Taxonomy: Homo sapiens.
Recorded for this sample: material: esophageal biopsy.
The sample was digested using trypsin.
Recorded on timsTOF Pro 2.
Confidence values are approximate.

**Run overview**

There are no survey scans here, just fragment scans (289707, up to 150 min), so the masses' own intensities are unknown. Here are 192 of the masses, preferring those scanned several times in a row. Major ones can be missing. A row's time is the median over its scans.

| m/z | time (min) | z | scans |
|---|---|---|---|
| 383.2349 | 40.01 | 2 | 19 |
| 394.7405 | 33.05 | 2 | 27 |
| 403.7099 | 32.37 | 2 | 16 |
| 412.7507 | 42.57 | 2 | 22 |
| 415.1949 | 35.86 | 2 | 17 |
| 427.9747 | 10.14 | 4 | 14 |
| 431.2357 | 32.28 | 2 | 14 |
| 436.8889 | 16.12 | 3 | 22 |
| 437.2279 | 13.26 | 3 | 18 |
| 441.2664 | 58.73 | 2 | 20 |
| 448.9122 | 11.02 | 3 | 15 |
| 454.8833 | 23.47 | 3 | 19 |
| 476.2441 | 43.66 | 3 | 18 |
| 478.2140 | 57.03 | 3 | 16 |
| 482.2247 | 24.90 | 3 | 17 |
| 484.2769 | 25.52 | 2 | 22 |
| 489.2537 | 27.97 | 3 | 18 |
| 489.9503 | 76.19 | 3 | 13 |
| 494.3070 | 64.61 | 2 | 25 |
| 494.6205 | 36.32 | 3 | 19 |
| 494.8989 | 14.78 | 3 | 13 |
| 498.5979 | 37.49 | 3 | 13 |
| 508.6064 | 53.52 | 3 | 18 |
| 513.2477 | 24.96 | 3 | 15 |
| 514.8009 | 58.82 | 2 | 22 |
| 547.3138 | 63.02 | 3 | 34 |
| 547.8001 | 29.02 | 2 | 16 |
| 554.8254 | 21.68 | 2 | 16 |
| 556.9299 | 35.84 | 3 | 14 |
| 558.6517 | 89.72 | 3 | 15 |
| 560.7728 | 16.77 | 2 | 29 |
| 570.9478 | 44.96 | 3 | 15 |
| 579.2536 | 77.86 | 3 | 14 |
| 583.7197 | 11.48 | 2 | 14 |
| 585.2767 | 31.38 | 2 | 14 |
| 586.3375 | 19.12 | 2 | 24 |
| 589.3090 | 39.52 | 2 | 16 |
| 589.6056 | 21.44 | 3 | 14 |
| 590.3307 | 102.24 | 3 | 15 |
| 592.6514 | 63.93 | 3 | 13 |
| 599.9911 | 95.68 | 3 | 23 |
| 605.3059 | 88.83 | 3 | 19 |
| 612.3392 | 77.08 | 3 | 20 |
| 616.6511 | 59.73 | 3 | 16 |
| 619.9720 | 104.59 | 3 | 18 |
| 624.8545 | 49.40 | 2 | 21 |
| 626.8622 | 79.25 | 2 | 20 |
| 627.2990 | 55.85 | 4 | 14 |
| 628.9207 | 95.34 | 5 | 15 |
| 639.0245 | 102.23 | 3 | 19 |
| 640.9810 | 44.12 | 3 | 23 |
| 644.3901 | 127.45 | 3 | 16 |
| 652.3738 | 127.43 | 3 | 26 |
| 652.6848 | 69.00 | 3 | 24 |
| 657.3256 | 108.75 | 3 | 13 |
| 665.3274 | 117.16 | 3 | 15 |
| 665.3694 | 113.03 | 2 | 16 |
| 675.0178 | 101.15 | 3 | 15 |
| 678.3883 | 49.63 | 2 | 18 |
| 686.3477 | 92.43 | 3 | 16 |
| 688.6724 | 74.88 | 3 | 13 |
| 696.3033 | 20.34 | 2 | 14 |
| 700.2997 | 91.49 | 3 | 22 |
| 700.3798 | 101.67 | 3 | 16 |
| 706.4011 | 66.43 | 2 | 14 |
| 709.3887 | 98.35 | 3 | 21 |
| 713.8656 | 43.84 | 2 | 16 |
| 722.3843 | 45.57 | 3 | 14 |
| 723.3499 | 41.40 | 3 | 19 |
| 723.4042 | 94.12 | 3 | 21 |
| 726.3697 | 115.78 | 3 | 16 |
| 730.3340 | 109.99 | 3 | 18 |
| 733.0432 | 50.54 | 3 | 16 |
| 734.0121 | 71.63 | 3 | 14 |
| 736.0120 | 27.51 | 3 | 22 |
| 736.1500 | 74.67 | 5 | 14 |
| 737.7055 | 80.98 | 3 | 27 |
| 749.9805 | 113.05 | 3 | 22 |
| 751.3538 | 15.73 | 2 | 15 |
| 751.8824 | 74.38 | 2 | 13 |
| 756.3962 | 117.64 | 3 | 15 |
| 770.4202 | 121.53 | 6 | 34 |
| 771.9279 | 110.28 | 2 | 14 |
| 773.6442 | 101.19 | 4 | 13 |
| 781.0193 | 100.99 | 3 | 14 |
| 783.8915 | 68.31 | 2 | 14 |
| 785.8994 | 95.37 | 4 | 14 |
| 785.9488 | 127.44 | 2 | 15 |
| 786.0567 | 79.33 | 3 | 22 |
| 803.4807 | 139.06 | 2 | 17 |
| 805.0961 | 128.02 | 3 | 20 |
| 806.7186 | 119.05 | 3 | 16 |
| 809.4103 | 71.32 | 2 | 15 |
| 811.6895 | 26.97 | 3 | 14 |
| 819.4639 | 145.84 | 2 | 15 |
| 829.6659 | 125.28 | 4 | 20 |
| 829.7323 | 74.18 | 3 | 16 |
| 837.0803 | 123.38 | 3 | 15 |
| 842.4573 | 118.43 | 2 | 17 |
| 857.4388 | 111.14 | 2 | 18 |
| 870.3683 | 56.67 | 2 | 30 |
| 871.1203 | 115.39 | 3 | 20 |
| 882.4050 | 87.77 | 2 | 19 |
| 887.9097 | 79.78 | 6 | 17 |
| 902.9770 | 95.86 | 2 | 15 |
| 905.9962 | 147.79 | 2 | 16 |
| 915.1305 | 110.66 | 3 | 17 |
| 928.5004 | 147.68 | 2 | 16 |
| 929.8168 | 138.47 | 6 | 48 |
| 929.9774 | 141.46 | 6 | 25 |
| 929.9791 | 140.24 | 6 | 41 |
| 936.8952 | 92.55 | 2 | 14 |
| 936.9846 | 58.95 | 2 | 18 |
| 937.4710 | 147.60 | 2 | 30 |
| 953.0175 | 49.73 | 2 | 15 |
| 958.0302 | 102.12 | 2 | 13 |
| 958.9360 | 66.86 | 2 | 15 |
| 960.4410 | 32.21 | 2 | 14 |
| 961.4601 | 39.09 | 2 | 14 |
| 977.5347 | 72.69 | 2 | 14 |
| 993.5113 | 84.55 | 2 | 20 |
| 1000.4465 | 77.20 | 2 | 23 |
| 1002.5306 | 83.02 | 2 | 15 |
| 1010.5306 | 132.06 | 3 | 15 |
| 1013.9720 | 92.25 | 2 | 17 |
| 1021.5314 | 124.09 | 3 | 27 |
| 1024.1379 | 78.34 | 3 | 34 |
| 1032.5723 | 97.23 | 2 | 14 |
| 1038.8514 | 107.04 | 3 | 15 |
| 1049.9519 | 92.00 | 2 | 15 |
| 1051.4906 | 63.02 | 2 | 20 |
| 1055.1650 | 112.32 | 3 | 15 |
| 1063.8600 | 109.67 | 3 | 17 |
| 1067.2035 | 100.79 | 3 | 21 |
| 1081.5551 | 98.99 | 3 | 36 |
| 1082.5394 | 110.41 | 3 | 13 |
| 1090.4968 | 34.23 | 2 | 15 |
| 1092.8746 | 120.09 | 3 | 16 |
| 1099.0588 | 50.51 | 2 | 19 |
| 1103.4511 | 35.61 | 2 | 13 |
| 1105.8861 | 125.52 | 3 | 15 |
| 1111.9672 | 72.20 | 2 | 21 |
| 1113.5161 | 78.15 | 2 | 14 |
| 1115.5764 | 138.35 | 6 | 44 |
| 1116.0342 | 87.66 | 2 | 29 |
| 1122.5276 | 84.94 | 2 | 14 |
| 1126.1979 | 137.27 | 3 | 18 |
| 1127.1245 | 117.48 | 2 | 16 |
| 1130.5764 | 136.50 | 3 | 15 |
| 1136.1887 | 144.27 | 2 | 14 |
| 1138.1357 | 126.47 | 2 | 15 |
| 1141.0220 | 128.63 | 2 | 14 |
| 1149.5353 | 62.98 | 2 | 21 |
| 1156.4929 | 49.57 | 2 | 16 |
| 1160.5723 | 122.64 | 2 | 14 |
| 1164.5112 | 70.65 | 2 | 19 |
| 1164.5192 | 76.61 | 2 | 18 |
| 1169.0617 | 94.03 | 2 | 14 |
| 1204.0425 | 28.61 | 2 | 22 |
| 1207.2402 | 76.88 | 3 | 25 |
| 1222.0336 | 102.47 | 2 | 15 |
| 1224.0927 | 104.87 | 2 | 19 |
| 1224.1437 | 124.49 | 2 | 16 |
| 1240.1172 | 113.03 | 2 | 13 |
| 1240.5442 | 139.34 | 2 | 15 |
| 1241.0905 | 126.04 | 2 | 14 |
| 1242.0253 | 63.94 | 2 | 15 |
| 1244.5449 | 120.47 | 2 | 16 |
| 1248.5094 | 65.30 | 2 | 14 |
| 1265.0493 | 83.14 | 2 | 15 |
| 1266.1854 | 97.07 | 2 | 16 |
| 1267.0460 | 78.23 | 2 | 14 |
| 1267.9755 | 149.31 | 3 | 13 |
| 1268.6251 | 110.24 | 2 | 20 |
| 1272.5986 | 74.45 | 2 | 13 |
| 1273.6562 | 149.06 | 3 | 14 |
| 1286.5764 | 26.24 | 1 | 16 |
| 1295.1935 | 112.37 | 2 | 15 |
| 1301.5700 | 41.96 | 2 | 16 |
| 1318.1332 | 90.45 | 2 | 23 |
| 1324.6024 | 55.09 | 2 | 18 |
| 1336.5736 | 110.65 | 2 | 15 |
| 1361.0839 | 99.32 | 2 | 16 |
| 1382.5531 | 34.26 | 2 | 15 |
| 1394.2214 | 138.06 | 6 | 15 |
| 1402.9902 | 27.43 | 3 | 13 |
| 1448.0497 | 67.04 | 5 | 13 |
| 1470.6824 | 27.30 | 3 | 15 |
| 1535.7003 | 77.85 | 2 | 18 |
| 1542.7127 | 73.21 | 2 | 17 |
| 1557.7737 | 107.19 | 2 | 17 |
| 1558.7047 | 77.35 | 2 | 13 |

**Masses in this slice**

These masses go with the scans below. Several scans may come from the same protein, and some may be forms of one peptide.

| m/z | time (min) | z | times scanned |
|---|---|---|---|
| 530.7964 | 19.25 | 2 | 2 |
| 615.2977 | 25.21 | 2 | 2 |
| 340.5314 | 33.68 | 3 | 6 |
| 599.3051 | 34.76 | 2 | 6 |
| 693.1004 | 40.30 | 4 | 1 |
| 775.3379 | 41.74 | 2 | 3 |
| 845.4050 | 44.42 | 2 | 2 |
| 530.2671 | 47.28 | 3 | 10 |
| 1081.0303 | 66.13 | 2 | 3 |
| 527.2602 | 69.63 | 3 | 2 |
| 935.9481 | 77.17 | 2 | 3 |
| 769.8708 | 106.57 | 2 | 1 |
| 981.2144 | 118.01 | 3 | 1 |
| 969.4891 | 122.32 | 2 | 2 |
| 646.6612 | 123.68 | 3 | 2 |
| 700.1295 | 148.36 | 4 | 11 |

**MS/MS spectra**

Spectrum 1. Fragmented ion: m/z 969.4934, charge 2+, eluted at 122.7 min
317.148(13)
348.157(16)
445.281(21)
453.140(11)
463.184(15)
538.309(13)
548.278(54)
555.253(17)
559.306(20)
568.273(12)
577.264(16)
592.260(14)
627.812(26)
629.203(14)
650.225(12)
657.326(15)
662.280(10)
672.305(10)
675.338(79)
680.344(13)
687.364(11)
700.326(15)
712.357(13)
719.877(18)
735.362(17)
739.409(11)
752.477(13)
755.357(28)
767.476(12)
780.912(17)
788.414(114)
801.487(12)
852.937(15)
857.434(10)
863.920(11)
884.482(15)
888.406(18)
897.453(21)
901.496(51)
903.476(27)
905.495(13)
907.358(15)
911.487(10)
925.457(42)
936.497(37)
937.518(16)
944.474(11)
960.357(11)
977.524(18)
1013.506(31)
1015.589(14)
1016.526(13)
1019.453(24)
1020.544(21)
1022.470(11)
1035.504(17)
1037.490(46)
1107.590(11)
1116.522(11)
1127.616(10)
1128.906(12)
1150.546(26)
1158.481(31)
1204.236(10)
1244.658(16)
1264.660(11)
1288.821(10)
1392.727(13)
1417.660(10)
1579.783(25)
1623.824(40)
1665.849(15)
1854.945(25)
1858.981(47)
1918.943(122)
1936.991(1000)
Proposed peptide: DLSM(+15.99)IVLLPNEIDGLQK with an aluminium ion in place of three protons (+23.958 Da) (unlocalised)
Assignment confidence: 0.40
Next best: none found
Annotated peaks: 445.281 y4, 463.184 b4, 657.326 b6-H2O, 675.338 b6, 788.414 b7, 901.496 b8, 903.476 y16-NH3++, 1037.490 y9, 1150.546 y10

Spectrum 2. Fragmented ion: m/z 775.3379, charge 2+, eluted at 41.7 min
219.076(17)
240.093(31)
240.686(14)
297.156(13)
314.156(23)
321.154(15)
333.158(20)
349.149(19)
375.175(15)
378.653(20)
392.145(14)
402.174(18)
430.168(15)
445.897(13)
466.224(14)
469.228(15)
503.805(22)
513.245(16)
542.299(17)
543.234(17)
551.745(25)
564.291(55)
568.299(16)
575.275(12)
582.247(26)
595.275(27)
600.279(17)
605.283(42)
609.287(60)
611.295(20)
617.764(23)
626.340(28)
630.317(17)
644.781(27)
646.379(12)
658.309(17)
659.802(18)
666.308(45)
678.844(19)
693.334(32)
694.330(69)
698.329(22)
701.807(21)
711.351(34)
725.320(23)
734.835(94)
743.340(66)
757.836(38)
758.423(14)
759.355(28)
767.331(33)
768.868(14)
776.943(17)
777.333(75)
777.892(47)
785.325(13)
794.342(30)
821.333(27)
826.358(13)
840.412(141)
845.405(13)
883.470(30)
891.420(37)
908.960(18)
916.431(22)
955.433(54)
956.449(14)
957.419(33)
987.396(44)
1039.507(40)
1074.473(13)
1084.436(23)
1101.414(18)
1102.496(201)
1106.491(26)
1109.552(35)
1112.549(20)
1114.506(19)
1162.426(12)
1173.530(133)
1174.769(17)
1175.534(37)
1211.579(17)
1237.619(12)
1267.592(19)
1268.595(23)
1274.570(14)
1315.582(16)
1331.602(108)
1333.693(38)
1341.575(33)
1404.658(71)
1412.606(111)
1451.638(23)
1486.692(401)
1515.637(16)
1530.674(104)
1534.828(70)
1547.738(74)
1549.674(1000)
Proposed peptide: M(+15.99)AGTAFDFENM(+15.99)KR
Assignment confidence: 0.99
Next best: none found
Annotated peaks: 219.076 b2, 430.168 b5-H2O, 543.234 y8-NH3++, 551.745 y8++, 564.291 y4, 666.308 y11++, 693.334 y5, 743.340 precursor-CH4SO++, 840.412 y6, 955.433 y7, 1102.496 y8, 1173.530 y9, 1274.570 y10, 1331.602 y11, 1549.674 precursor

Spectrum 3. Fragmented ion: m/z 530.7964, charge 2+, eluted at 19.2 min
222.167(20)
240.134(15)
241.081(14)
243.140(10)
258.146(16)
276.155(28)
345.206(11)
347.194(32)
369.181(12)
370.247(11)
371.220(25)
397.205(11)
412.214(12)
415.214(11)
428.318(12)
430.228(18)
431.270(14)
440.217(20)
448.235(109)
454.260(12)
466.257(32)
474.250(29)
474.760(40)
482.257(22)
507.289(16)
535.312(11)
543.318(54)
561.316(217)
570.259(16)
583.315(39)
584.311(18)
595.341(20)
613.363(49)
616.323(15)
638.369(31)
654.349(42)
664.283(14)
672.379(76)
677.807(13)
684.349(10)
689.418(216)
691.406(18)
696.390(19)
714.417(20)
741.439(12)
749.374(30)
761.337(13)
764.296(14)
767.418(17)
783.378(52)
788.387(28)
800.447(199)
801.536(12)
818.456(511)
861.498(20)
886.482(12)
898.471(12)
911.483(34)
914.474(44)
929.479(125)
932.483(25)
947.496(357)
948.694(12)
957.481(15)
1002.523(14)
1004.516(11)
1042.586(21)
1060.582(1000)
Proposed peptide: LEEKLTAEK
Assignment confidence: 0.99
Next best: none found
Annotated peaks: 258.146 y2-H2O, 276.155 y2, 345.206 y6++, 347.194 y3, 415.214 internal LTAE, 430.228 y4-H2O, 448.235 y4, 474.250 y8++, 482.257 b4-H2O, 543.318 y5-H2O, 561.316 y5, 595.341 b5-H2O, 613.363 b5, 672.379 y6-NH3, 689.418 y6, 696.390 b6-H2O, 714.417 b6, 767.418 b7-H2O, 800.447 y7-H2O, 818.456 y7, 886.482 a8, 914.474 b8, 929.479 y8-H2O, 947.496 y8, 1060.582 precursor

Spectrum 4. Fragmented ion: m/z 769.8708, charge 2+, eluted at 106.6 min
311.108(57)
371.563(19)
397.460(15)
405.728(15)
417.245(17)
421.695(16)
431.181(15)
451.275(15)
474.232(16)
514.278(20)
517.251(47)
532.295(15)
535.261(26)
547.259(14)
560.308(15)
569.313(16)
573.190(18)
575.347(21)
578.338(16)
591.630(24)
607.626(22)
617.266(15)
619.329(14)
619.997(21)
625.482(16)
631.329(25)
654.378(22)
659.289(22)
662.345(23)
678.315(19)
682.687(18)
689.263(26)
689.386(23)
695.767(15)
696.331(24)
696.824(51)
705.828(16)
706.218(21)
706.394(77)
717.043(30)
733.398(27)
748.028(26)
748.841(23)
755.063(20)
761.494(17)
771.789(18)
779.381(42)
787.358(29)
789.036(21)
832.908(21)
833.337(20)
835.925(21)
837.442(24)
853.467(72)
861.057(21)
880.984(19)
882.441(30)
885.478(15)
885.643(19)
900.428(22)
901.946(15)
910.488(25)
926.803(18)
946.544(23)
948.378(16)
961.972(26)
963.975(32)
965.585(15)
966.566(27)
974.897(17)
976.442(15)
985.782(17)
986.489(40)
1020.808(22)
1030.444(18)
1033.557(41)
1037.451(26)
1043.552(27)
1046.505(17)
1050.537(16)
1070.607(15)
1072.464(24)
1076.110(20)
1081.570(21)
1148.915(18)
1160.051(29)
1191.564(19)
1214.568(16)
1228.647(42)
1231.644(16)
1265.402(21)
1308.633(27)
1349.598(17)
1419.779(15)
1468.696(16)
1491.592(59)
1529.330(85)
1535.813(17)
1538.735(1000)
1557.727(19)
Proposed peptide: FM(+31.99)FDLFQQFRK
Assignment confidence: 0.40
Next best: none found
Annotated peaks: 311.108 b2, 532.295 y8-H2O++, 573.190 b4, 578.338 y4, 689.386 y5-NH3, 696.331 y10++, 696.824 b10++, 706.394 y5, 853.467 y6, 966.566 y7, 1072.464 b8-NH3, 1081.570 y8, 1228.647 y9, 1538.735 precursor

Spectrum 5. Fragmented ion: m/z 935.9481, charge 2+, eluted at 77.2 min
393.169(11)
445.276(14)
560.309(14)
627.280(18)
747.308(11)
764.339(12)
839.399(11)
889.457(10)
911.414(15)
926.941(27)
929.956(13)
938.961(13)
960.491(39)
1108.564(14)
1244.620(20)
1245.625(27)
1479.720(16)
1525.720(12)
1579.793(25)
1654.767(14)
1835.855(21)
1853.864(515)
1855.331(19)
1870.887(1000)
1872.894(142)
Proposed peptide: QYTSFHFASLEDVQAK
Assignment confidence: 0.90
Next best: none found
Annotated peaks: 393.169 b3, 445.276 y4, 560.309 y5, 627.280 b5, 747.308 b6-NH3, 764.339 b6, 889.457 y8, 911.414 b7, 926.941 precursor-H2O++, 960.491 y9, 1244.620 y11, 1245.625 y11 iso1, 1525.720 b13, 1579.793 y14

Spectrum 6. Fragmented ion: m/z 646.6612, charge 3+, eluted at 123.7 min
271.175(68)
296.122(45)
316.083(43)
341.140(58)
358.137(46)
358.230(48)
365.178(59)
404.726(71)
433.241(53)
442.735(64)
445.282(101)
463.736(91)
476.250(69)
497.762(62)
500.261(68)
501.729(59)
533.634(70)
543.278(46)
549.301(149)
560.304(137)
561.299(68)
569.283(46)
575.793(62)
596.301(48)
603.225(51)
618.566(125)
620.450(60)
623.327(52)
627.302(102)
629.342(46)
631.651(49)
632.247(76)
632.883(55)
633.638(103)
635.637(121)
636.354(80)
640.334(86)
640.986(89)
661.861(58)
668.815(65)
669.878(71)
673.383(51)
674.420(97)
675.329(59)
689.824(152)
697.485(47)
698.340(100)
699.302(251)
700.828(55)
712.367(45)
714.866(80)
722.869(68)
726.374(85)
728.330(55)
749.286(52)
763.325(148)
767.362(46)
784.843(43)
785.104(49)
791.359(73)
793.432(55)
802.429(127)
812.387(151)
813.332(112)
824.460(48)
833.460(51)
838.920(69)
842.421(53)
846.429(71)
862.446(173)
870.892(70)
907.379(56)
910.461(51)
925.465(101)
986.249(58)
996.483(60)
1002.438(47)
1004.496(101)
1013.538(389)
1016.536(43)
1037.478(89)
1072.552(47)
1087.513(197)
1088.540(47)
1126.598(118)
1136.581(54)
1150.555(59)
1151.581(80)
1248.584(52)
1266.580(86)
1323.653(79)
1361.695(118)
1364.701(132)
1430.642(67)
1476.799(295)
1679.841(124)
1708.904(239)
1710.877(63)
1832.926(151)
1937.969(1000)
Proposed peptide: DLSM(+15.99)IVLLPNEIDGLQK + an aluminium ion in place of three protons (+23.958 Da) (site open)
Assignment confidence: 0.90
Next best: none found
Annotated peaks: 445.282 y4, 533.634 y14+++, 543.278 y5-NH3, 560.304 y5, 640.986 precursor-NH3+++, 669.878 y12++, 673.383 y6, 699.302 b6, 802.429 y7, 812.387 b7, 925.465 b8, 996.483 y9-NH3, 1004.496 b9-H2O, 1013.538 y9, 1126.598 y10, 1136.581 b10, 1248.584 b11-NH3

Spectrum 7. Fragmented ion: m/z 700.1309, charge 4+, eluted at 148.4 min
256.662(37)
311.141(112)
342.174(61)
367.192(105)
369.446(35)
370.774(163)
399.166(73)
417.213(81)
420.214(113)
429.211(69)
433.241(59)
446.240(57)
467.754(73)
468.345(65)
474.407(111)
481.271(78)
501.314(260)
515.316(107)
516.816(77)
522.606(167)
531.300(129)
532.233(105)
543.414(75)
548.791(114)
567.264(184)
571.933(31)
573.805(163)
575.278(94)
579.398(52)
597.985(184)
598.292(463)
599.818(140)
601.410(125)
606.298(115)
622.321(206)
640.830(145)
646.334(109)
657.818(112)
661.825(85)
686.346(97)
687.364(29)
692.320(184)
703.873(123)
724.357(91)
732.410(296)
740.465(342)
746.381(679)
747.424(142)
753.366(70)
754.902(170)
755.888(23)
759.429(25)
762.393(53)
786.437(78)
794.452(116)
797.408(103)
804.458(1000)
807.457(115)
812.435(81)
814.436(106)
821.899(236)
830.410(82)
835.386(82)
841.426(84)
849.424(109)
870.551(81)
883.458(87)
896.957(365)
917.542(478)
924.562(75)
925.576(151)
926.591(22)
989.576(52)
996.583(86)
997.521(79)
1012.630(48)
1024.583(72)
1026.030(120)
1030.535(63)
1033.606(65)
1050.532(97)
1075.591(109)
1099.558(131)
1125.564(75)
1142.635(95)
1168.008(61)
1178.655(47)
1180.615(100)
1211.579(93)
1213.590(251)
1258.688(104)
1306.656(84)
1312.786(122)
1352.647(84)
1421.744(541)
Proposed peptide: KSKENNIFYSPISITSALGM(+15.99)VLLGAK
Assignment confidence: 0.90
Next best: none found
Annotated peaks: 342.174 b6-H2O++, 417.213 internal LGM(+15.99)V, 606.298 b10++, 740.465 y8-CH4SO, 746.381 b13-NH3++, 747.424 y7, 754.902 b13++, 786.437 a7, 797.408 b7-NH3, 804.458 y8, 814.436 b7, 896.957 b16-NH3++, 917.542 y9, 997.521 b18++, 1026.030 b19++, 1075.591 y11, 1099.558 b20++, 1211.579 b10, 1421.744 b12

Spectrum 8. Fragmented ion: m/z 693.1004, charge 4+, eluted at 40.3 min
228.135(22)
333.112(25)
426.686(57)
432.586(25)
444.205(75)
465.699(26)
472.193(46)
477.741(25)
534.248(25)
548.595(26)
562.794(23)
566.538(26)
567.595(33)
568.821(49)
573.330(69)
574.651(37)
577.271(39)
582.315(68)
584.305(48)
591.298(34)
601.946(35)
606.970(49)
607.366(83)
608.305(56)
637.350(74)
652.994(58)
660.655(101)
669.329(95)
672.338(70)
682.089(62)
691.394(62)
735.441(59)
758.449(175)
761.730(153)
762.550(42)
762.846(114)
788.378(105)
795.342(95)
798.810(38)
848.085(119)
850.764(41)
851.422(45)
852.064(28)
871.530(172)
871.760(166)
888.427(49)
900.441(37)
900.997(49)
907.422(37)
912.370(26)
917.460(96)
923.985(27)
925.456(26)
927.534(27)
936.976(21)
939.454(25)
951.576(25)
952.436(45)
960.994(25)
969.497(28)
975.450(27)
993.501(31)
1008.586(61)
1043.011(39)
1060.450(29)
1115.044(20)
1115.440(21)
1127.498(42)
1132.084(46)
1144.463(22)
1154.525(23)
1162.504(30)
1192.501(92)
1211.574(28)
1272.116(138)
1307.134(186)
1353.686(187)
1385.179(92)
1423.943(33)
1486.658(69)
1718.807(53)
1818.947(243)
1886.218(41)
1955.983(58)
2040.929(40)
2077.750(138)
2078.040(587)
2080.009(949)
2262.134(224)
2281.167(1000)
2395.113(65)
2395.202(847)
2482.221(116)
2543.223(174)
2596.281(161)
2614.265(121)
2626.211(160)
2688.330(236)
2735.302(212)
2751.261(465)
Proposed peptide: GVAM(+15.99)NPVEHP(+15.99)FGGGNHQHIGKPSTIR
Assignment confidence: 0.30
Next best: none found
Annotated peaks: 228.135 b3, 472.193 b5-NH3, 568.821 y10++, 573.330 y5, 637.350 y11++, 758.449 y7, 848.085 y23+++, 871.530 y8, 871.760 y24+++, 969.497 y18-H2O++, 1008.586 y9, 1043.011 y19++, 1132.084 y21-H2O++, 1211.574 b11, 1307.134 y24++, 1385.179 precursor++, 1818.947 y17, 1955.983 y18, 2281.167 y21, 2395.202 y22, 2596.281 y24-NH3

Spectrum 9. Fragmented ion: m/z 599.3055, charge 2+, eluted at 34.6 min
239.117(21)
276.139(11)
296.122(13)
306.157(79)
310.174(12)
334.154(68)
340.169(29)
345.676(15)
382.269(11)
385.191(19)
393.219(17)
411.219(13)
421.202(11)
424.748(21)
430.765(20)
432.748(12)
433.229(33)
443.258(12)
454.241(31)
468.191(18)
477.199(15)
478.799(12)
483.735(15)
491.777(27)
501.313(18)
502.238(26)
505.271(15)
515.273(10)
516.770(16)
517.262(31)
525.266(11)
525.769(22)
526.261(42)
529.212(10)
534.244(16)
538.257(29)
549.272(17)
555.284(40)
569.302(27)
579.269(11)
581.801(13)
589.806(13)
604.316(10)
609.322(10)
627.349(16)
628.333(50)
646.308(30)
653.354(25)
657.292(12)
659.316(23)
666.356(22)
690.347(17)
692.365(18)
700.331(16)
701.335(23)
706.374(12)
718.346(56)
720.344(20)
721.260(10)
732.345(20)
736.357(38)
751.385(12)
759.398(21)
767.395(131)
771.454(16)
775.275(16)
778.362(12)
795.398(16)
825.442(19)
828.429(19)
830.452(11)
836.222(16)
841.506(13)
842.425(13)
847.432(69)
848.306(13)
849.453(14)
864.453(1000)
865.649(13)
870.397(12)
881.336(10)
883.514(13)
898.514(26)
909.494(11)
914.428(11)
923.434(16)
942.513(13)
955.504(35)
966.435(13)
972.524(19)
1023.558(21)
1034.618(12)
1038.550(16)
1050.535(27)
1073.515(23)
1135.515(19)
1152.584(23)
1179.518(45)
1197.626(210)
Proposed peptide: FWPNKNTYK
Assignment confidence: 0.99
Next best: none found
Annotated peaks: 306.157 a2, 310.174 y2, 334.154 b2, 385.191 b6-H2O++, 393.219 y3-H2O, 411.219 y3, 454.241 internal PNKN, 516.770 y8-H2O++, 517.262 y8-NH3++, 525.266 y4, 525.769 y8++, 526.261 b8++, 555.284 internal PNKNT, 653.354 y5, 718.346 internal PNKNTY, 767.395 y6, 847.432 y7-NH3, 864.453 y7, 1050.535 y8

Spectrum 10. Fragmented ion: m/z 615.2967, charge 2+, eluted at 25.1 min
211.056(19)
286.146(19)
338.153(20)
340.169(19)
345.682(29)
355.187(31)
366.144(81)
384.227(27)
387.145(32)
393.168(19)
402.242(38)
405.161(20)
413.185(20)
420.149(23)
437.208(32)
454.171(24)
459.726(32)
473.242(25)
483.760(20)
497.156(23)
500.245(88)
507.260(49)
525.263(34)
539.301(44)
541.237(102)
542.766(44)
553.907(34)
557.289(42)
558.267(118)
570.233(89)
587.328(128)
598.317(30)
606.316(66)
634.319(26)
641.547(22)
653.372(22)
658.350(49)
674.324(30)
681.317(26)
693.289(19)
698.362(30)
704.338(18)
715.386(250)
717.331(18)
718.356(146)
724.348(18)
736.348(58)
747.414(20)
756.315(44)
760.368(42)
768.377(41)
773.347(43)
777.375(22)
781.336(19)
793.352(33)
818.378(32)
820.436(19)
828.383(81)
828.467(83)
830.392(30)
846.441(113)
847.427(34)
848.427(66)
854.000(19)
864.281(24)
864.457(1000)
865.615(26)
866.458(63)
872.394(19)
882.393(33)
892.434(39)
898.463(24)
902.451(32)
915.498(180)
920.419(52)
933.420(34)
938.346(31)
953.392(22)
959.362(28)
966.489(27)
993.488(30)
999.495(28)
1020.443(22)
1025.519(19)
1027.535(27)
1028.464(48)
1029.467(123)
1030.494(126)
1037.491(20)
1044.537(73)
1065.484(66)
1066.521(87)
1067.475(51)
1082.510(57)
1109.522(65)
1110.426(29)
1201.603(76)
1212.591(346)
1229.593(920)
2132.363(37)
Relative to scan 9, the neutral mass is about 31.98 Da heavier. The peaks in common include scan 9's y4 and y7. Shifted by that mass: scan 9's b2 to 366.144, y8 to 1082.510.
Proposed peptide: FW(+31.99)PNKNTYK
Assignment confidence: 0.90
Next best: none found
Annotated peaks: 338.153 a2, 366.144 b2, 507.260 y4-H2O, 525.263 y4, 558.267 internal W(+31.99)PNK, 653.372 y5, 846.441 y7-H2O, 847.427 y7-NH3, 864.457 y7, 920.419 b7, 1065.484 b8-H2O, 1082.510 y8, 1229.593 precursor

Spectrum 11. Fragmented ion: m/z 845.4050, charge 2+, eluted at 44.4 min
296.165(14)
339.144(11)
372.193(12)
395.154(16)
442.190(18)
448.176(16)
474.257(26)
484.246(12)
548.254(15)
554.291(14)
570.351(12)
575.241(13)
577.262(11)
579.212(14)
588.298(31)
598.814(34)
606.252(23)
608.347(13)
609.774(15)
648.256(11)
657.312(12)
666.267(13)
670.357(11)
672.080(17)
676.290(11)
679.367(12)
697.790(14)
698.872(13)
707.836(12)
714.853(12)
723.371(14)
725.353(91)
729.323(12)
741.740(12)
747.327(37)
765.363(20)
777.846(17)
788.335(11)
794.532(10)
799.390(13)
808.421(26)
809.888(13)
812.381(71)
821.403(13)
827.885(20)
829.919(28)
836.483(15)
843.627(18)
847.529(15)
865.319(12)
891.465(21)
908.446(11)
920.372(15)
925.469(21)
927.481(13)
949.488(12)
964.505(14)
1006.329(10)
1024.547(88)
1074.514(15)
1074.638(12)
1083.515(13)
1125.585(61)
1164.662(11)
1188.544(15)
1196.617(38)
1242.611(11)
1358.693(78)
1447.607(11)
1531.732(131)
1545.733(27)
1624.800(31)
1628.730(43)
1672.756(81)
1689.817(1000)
Proposed peptide: ASGN(+0.98)YATVISHNPETK
Assignment confidence: 0.95
Next best: none found
Annotated peaks: 442.190 internal NPET, 474.257 y4, 554.291 y10-H2O++, 588.298 y5, 598.814 y11++, 648.256 b7-H2O, 657.312 b13++, 666.267 b7, 725.353 y6, 747.327 b8-H2O, 809.888 y15++, 812.381 y7, 908.446 y8-NH3, 925.469 y8, 1024.547 y9, 1125.585 y10, 1196.617 y11, 1531.732 y14

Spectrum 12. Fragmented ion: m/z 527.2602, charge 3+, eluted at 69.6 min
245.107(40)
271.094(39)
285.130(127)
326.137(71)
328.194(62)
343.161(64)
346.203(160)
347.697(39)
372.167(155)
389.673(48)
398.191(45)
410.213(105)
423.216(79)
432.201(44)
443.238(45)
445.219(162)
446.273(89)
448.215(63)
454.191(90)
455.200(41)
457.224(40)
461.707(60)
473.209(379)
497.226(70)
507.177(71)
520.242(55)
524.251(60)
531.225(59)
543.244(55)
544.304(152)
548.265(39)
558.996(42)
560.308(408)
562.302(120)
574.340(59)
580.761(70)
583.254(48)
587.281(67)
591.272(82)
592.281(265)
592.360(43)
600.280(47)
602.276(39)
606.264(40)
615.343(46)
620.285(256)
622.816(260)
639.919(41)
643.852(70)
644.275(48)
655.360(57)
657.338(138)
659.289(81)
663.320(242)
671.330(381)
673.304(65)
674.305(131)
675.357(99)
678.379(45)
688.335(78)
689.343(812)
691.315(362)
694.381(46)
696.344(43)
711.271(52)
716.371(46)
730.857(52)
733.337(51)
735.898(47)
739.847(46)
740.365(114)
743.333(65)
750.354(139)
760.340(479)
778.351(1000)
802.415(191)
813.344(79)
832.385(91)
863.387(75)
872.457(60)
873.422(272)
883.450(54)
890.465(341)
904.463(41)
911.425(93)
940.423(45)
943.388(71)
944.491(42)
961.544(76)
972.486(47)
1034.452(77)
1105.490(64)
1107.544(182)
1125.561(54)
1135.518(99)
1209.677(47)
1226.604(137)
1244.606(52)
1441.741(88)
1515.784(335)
Compared with scan 5, this peptide measures about 291.12 Da lighter. The peaks in common include that scan's y5 and y11. Moved by the same mass: scan 5's b6 to 473.209 (b4 here), b7 to 620.285 (b5 here).
Proposed peptide: TSFHFASLEDVQAK
Assignment confidence: 0.99
Next best: none found
Annotated peaks: 285.130 internal FH, 328.194 y3-H2O, 343.161 internal DVQ, 346.203 y3, 372.167 internal SFH, 389.673 b7++, 432.201 internal FHF, 445.219 a4, 455.200 b4-H2O, 457.224 internal LEDV, 473.209 b4, 560.308 y5, 592.281 a5, 602.276 b5-H2O, 620.285 b5, 622.816 y11++, 663.320 a6, 671.330 y6-H2O, 673.304 b6-H2O, 689.343 y6, 691.315 b6, 696.344 y12++, 730.857 y13-H2O++, 750.354 a7, 760.340 b7-H2O, 778.351 b7, 802.415 y7, 873.422 b8-H2O, 1107.544 y10, 1135.518 b10, 1226.604 y11-H2O, 1244.606 y11

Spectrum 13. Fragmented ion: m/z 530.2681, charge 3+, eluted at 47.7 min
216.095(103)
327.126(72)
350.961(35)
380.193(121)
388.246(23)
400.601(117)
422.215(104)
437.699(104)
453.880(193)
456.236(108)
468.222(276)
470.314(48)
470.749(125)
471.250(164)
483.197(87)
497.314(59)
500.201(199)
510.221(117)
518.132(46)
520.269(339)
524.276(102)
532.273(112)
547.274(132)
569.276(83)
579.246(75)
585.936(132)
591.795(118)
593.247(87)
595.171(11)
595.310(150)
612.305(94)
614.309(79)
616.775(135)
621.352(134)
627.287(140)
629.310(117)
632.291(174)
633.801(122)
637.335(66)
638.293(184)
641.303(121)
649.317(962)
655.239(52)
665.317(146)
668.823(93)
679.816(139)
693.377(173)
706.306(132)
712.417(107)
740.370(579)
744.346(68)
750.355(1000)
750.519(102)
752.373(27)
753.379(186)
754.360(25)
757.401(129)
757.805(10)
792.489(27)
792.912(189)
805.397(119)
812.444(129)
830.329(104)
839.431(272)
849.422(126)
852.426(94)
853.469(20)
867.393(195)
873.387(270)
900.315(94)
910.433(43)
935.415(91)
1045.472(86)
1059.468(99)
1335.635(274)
Proposed peptide: VLHFDQVTENTTGK
Assignment confidence: 0.90
Next best: none found
Annotated peaks: 470.749 b8++, 520.269 y5, 524.276 precursor-H2O+++, 612.305 b5, 632.291 y6-NH3, 633.801 b11-H2O++, 649.317 y6, 679.816 y12-H2O++, 740.370 b6, 750.355 y7, 839.431 b7, 849.422 y8

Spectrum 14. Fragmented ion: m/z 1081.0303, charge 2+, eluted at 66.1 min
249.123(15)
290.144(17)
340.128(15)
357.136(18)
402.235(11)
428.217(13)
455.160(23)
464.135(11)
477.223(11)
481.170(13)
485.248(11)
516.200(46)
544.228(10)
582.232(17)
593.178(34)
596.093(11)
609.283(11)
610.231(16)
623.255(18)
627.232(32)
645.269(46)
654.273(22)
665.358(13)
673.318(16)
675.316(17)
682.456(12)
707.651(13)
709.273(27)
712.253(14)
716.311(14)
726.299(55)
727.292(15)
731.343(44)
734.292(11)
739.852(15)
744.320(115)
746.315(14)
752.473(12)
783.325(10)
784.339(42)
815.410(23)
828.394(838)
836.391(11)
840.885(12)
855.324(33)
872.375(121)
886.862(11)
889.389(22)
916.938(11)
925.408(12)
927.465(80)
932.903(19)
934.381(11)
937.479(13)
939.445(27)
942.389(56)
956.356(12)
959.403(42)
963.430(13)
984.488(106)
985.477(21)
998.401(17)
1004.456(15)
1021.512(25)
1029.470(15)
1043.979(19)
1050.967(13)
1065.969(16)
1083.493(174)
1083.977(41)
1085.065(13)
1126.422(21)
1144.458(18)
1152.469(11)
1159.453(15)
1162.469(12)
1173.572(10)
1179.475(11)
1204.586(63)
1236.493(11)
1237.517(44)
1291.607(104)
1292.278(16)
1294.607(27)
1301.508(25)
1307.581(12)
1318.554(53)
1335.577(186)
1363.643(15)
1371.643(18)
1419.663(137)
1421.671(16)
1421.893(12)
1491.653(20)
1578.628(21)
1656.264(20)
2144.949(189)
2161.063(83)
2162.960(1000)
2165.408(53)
Proposed peptide: no reliable match
A peptide near this m/z would explain some peaks: AENNSEVGASGYGVPGPTWDR (2+), giving 290.144 y2, 731.343 y6, 744.320 b7, 828.394 y7, 872.375 b9, 927.465 y8, 959.403 b10, 984.488 y9, 1291.607 y12, 1335.577 b14, 1419.663 y14

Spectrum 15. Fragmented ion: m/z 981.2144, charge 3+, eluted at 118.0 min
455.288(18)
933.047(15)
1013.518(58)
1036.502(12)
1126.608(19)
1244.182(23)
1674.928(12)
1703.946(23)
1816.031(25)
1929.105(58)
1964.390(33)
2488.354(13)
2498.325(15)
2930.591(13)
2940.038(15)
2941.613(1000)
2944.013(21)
Compared with scan 6, the neutral mass is about 1003.66 Da heavier. The peaks in common include scan 6's y9 and y10. Moved by the same mass: scan 6's b7 to 1816.031 (b16 here), b8 to 1929.105 (b17 here).
Proposed peptide: VLEIPYKGKDLSM(+15.99)IVLLPNEIDGLQK
Assignment confidence: 0.60
Next best: none found
Annotated peaks: 455.288 b4, 1013.518 y9, 1126.608 y10, 1244.182 y22++, 1816.031 b16, 1929.105 b17, 2941.613 precursor

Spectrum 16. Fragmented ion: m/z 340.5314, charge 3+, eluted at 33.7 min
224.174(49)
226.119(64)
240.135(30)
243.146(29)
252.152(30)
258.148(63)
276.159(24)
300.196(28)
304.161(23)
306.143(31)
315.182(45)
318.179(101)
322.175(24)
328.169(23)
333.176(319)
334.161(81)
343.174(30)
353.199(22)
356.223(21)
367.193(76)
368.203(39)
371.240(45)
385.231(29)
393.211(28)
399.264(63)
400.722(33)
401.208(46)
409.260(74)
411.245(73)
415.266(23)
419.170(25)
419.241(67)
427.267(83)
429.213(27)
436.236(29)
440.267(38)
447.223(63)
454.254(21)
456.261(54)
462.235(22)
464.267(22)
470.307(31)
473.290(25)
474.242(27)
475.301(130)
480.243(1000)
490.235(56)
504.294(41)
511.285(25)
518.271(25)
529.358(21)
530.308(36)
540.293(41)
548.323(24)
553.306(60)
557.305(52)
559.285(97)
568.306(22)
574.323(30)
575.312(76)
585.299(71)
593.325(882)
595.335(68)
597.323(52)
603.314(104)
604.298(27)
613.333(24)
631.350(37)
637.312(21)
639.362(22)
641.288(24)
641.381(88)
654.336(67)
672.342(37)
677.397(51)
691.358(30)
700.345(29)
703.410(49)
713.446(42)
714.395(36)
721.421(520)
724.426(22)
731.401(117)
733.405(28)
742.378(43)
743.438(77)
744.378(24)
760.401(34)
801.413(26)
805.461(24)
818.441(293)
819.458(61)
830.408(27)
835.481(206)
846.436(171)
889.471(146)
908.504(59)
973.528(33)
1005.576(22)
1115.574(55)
Proposed peptide: IANKLFGEK
Assignment confidence: 0.99
Next best: none found
Annotated peaks: 243.146 internal NK, 258.148 y2-H2O, 276.159 y2, 318.179 internal LFG, 333.176 y3, 409.260 b4-H2O, 427.267 b4, 447.223 internal LFGE, 462.235 y4-H2O, 480.243 y4, 575.312 y5-H2O, 593.325 y5, 703.410 y6-H2O, 721.421 y6, 818.441 y7-NH3, 835.481 y7, 889.471 y8-NH3

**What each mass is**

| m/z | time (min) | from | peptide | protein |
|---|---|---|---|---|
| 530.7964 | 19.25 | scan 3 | LEEKLTAEK | SERPINB3 (or a close relative) |
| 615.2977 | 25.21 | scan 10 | FW(+31.99)PNKNTYK | SERPINB3 (or a close relative) |
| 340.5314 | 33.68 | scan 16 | IANKLFGEK | SERPINB3 (or a close relative) |
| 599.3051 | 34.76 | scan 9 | FWPNKNTYK | SERPINB3 (or a close relative) |
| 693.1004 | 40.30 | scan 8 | GVAM(+15.99)NPVEHP(+15.99)FGGGNHQHIGKPSTIR (only a guess) | RPL8, if the peptide is right |
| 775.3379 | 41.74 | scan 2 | M(+15.99)AGTAFDFENM(+15.99)KR | GDI1 |
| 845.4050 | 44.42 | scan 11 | ASGN(+0.98)YATVISHNPETK | RPL8 |
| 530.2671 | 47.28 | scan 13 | VLHFDQVTENTTGK | SERPINB3 |
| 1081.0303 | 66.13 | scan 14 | unknown | - |
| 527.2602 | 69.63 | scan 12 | TSFHFASLEDVQAK | SERPINB3 |
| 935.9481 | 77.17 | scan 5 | QYTSFHFASLEDVQAK | SERPINB3 |
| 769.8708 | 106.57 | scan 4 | FM(+31.99)FDLFQQFRK (only a guess) | SERPINB3 (or a close relative), if the peptide is right |
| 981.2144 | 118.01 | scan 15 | VLEIPYKGKDLSM(+15.99)IVLLPNEIDGLQK (uncertain) | SERPINB3 (or a close relative), if the peptide is right |
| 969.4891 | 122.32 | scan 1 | DLSM(+15.99)IVLLPNEIDGLQK, carrying an aluminium ion in place of three protons (+23.958 Da) at an undetermined site (only a guess) | SERPINB3 (or a close relative), if the peptide is right |
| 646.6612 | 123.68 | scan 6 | DLSM(+15.99)IVLLPNEIDGLQK with an aluminium ion in place of three protons (+23.958 Da) (unlocalised) | SERPINB3 (or a close relative) |
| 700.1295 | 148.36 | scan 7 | KSKENNIFYSPISITSALGM(+15.99)VLLGAK | SERPINB3 (or a close relative) |

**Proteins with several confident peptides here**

- Scans 3, 5, 6, 7, 9, 10, 12, 13 and 16: 8 peptides of Serpin B3 (SERPINB3, P29508). These scans cover residues 21-46, 56-69, 103-111, 200-208, 215-230 and 240-265 of its 390 residues. 5 of the peptides could also come from a close relative. Scans 1, 4 and 15 may belong here too.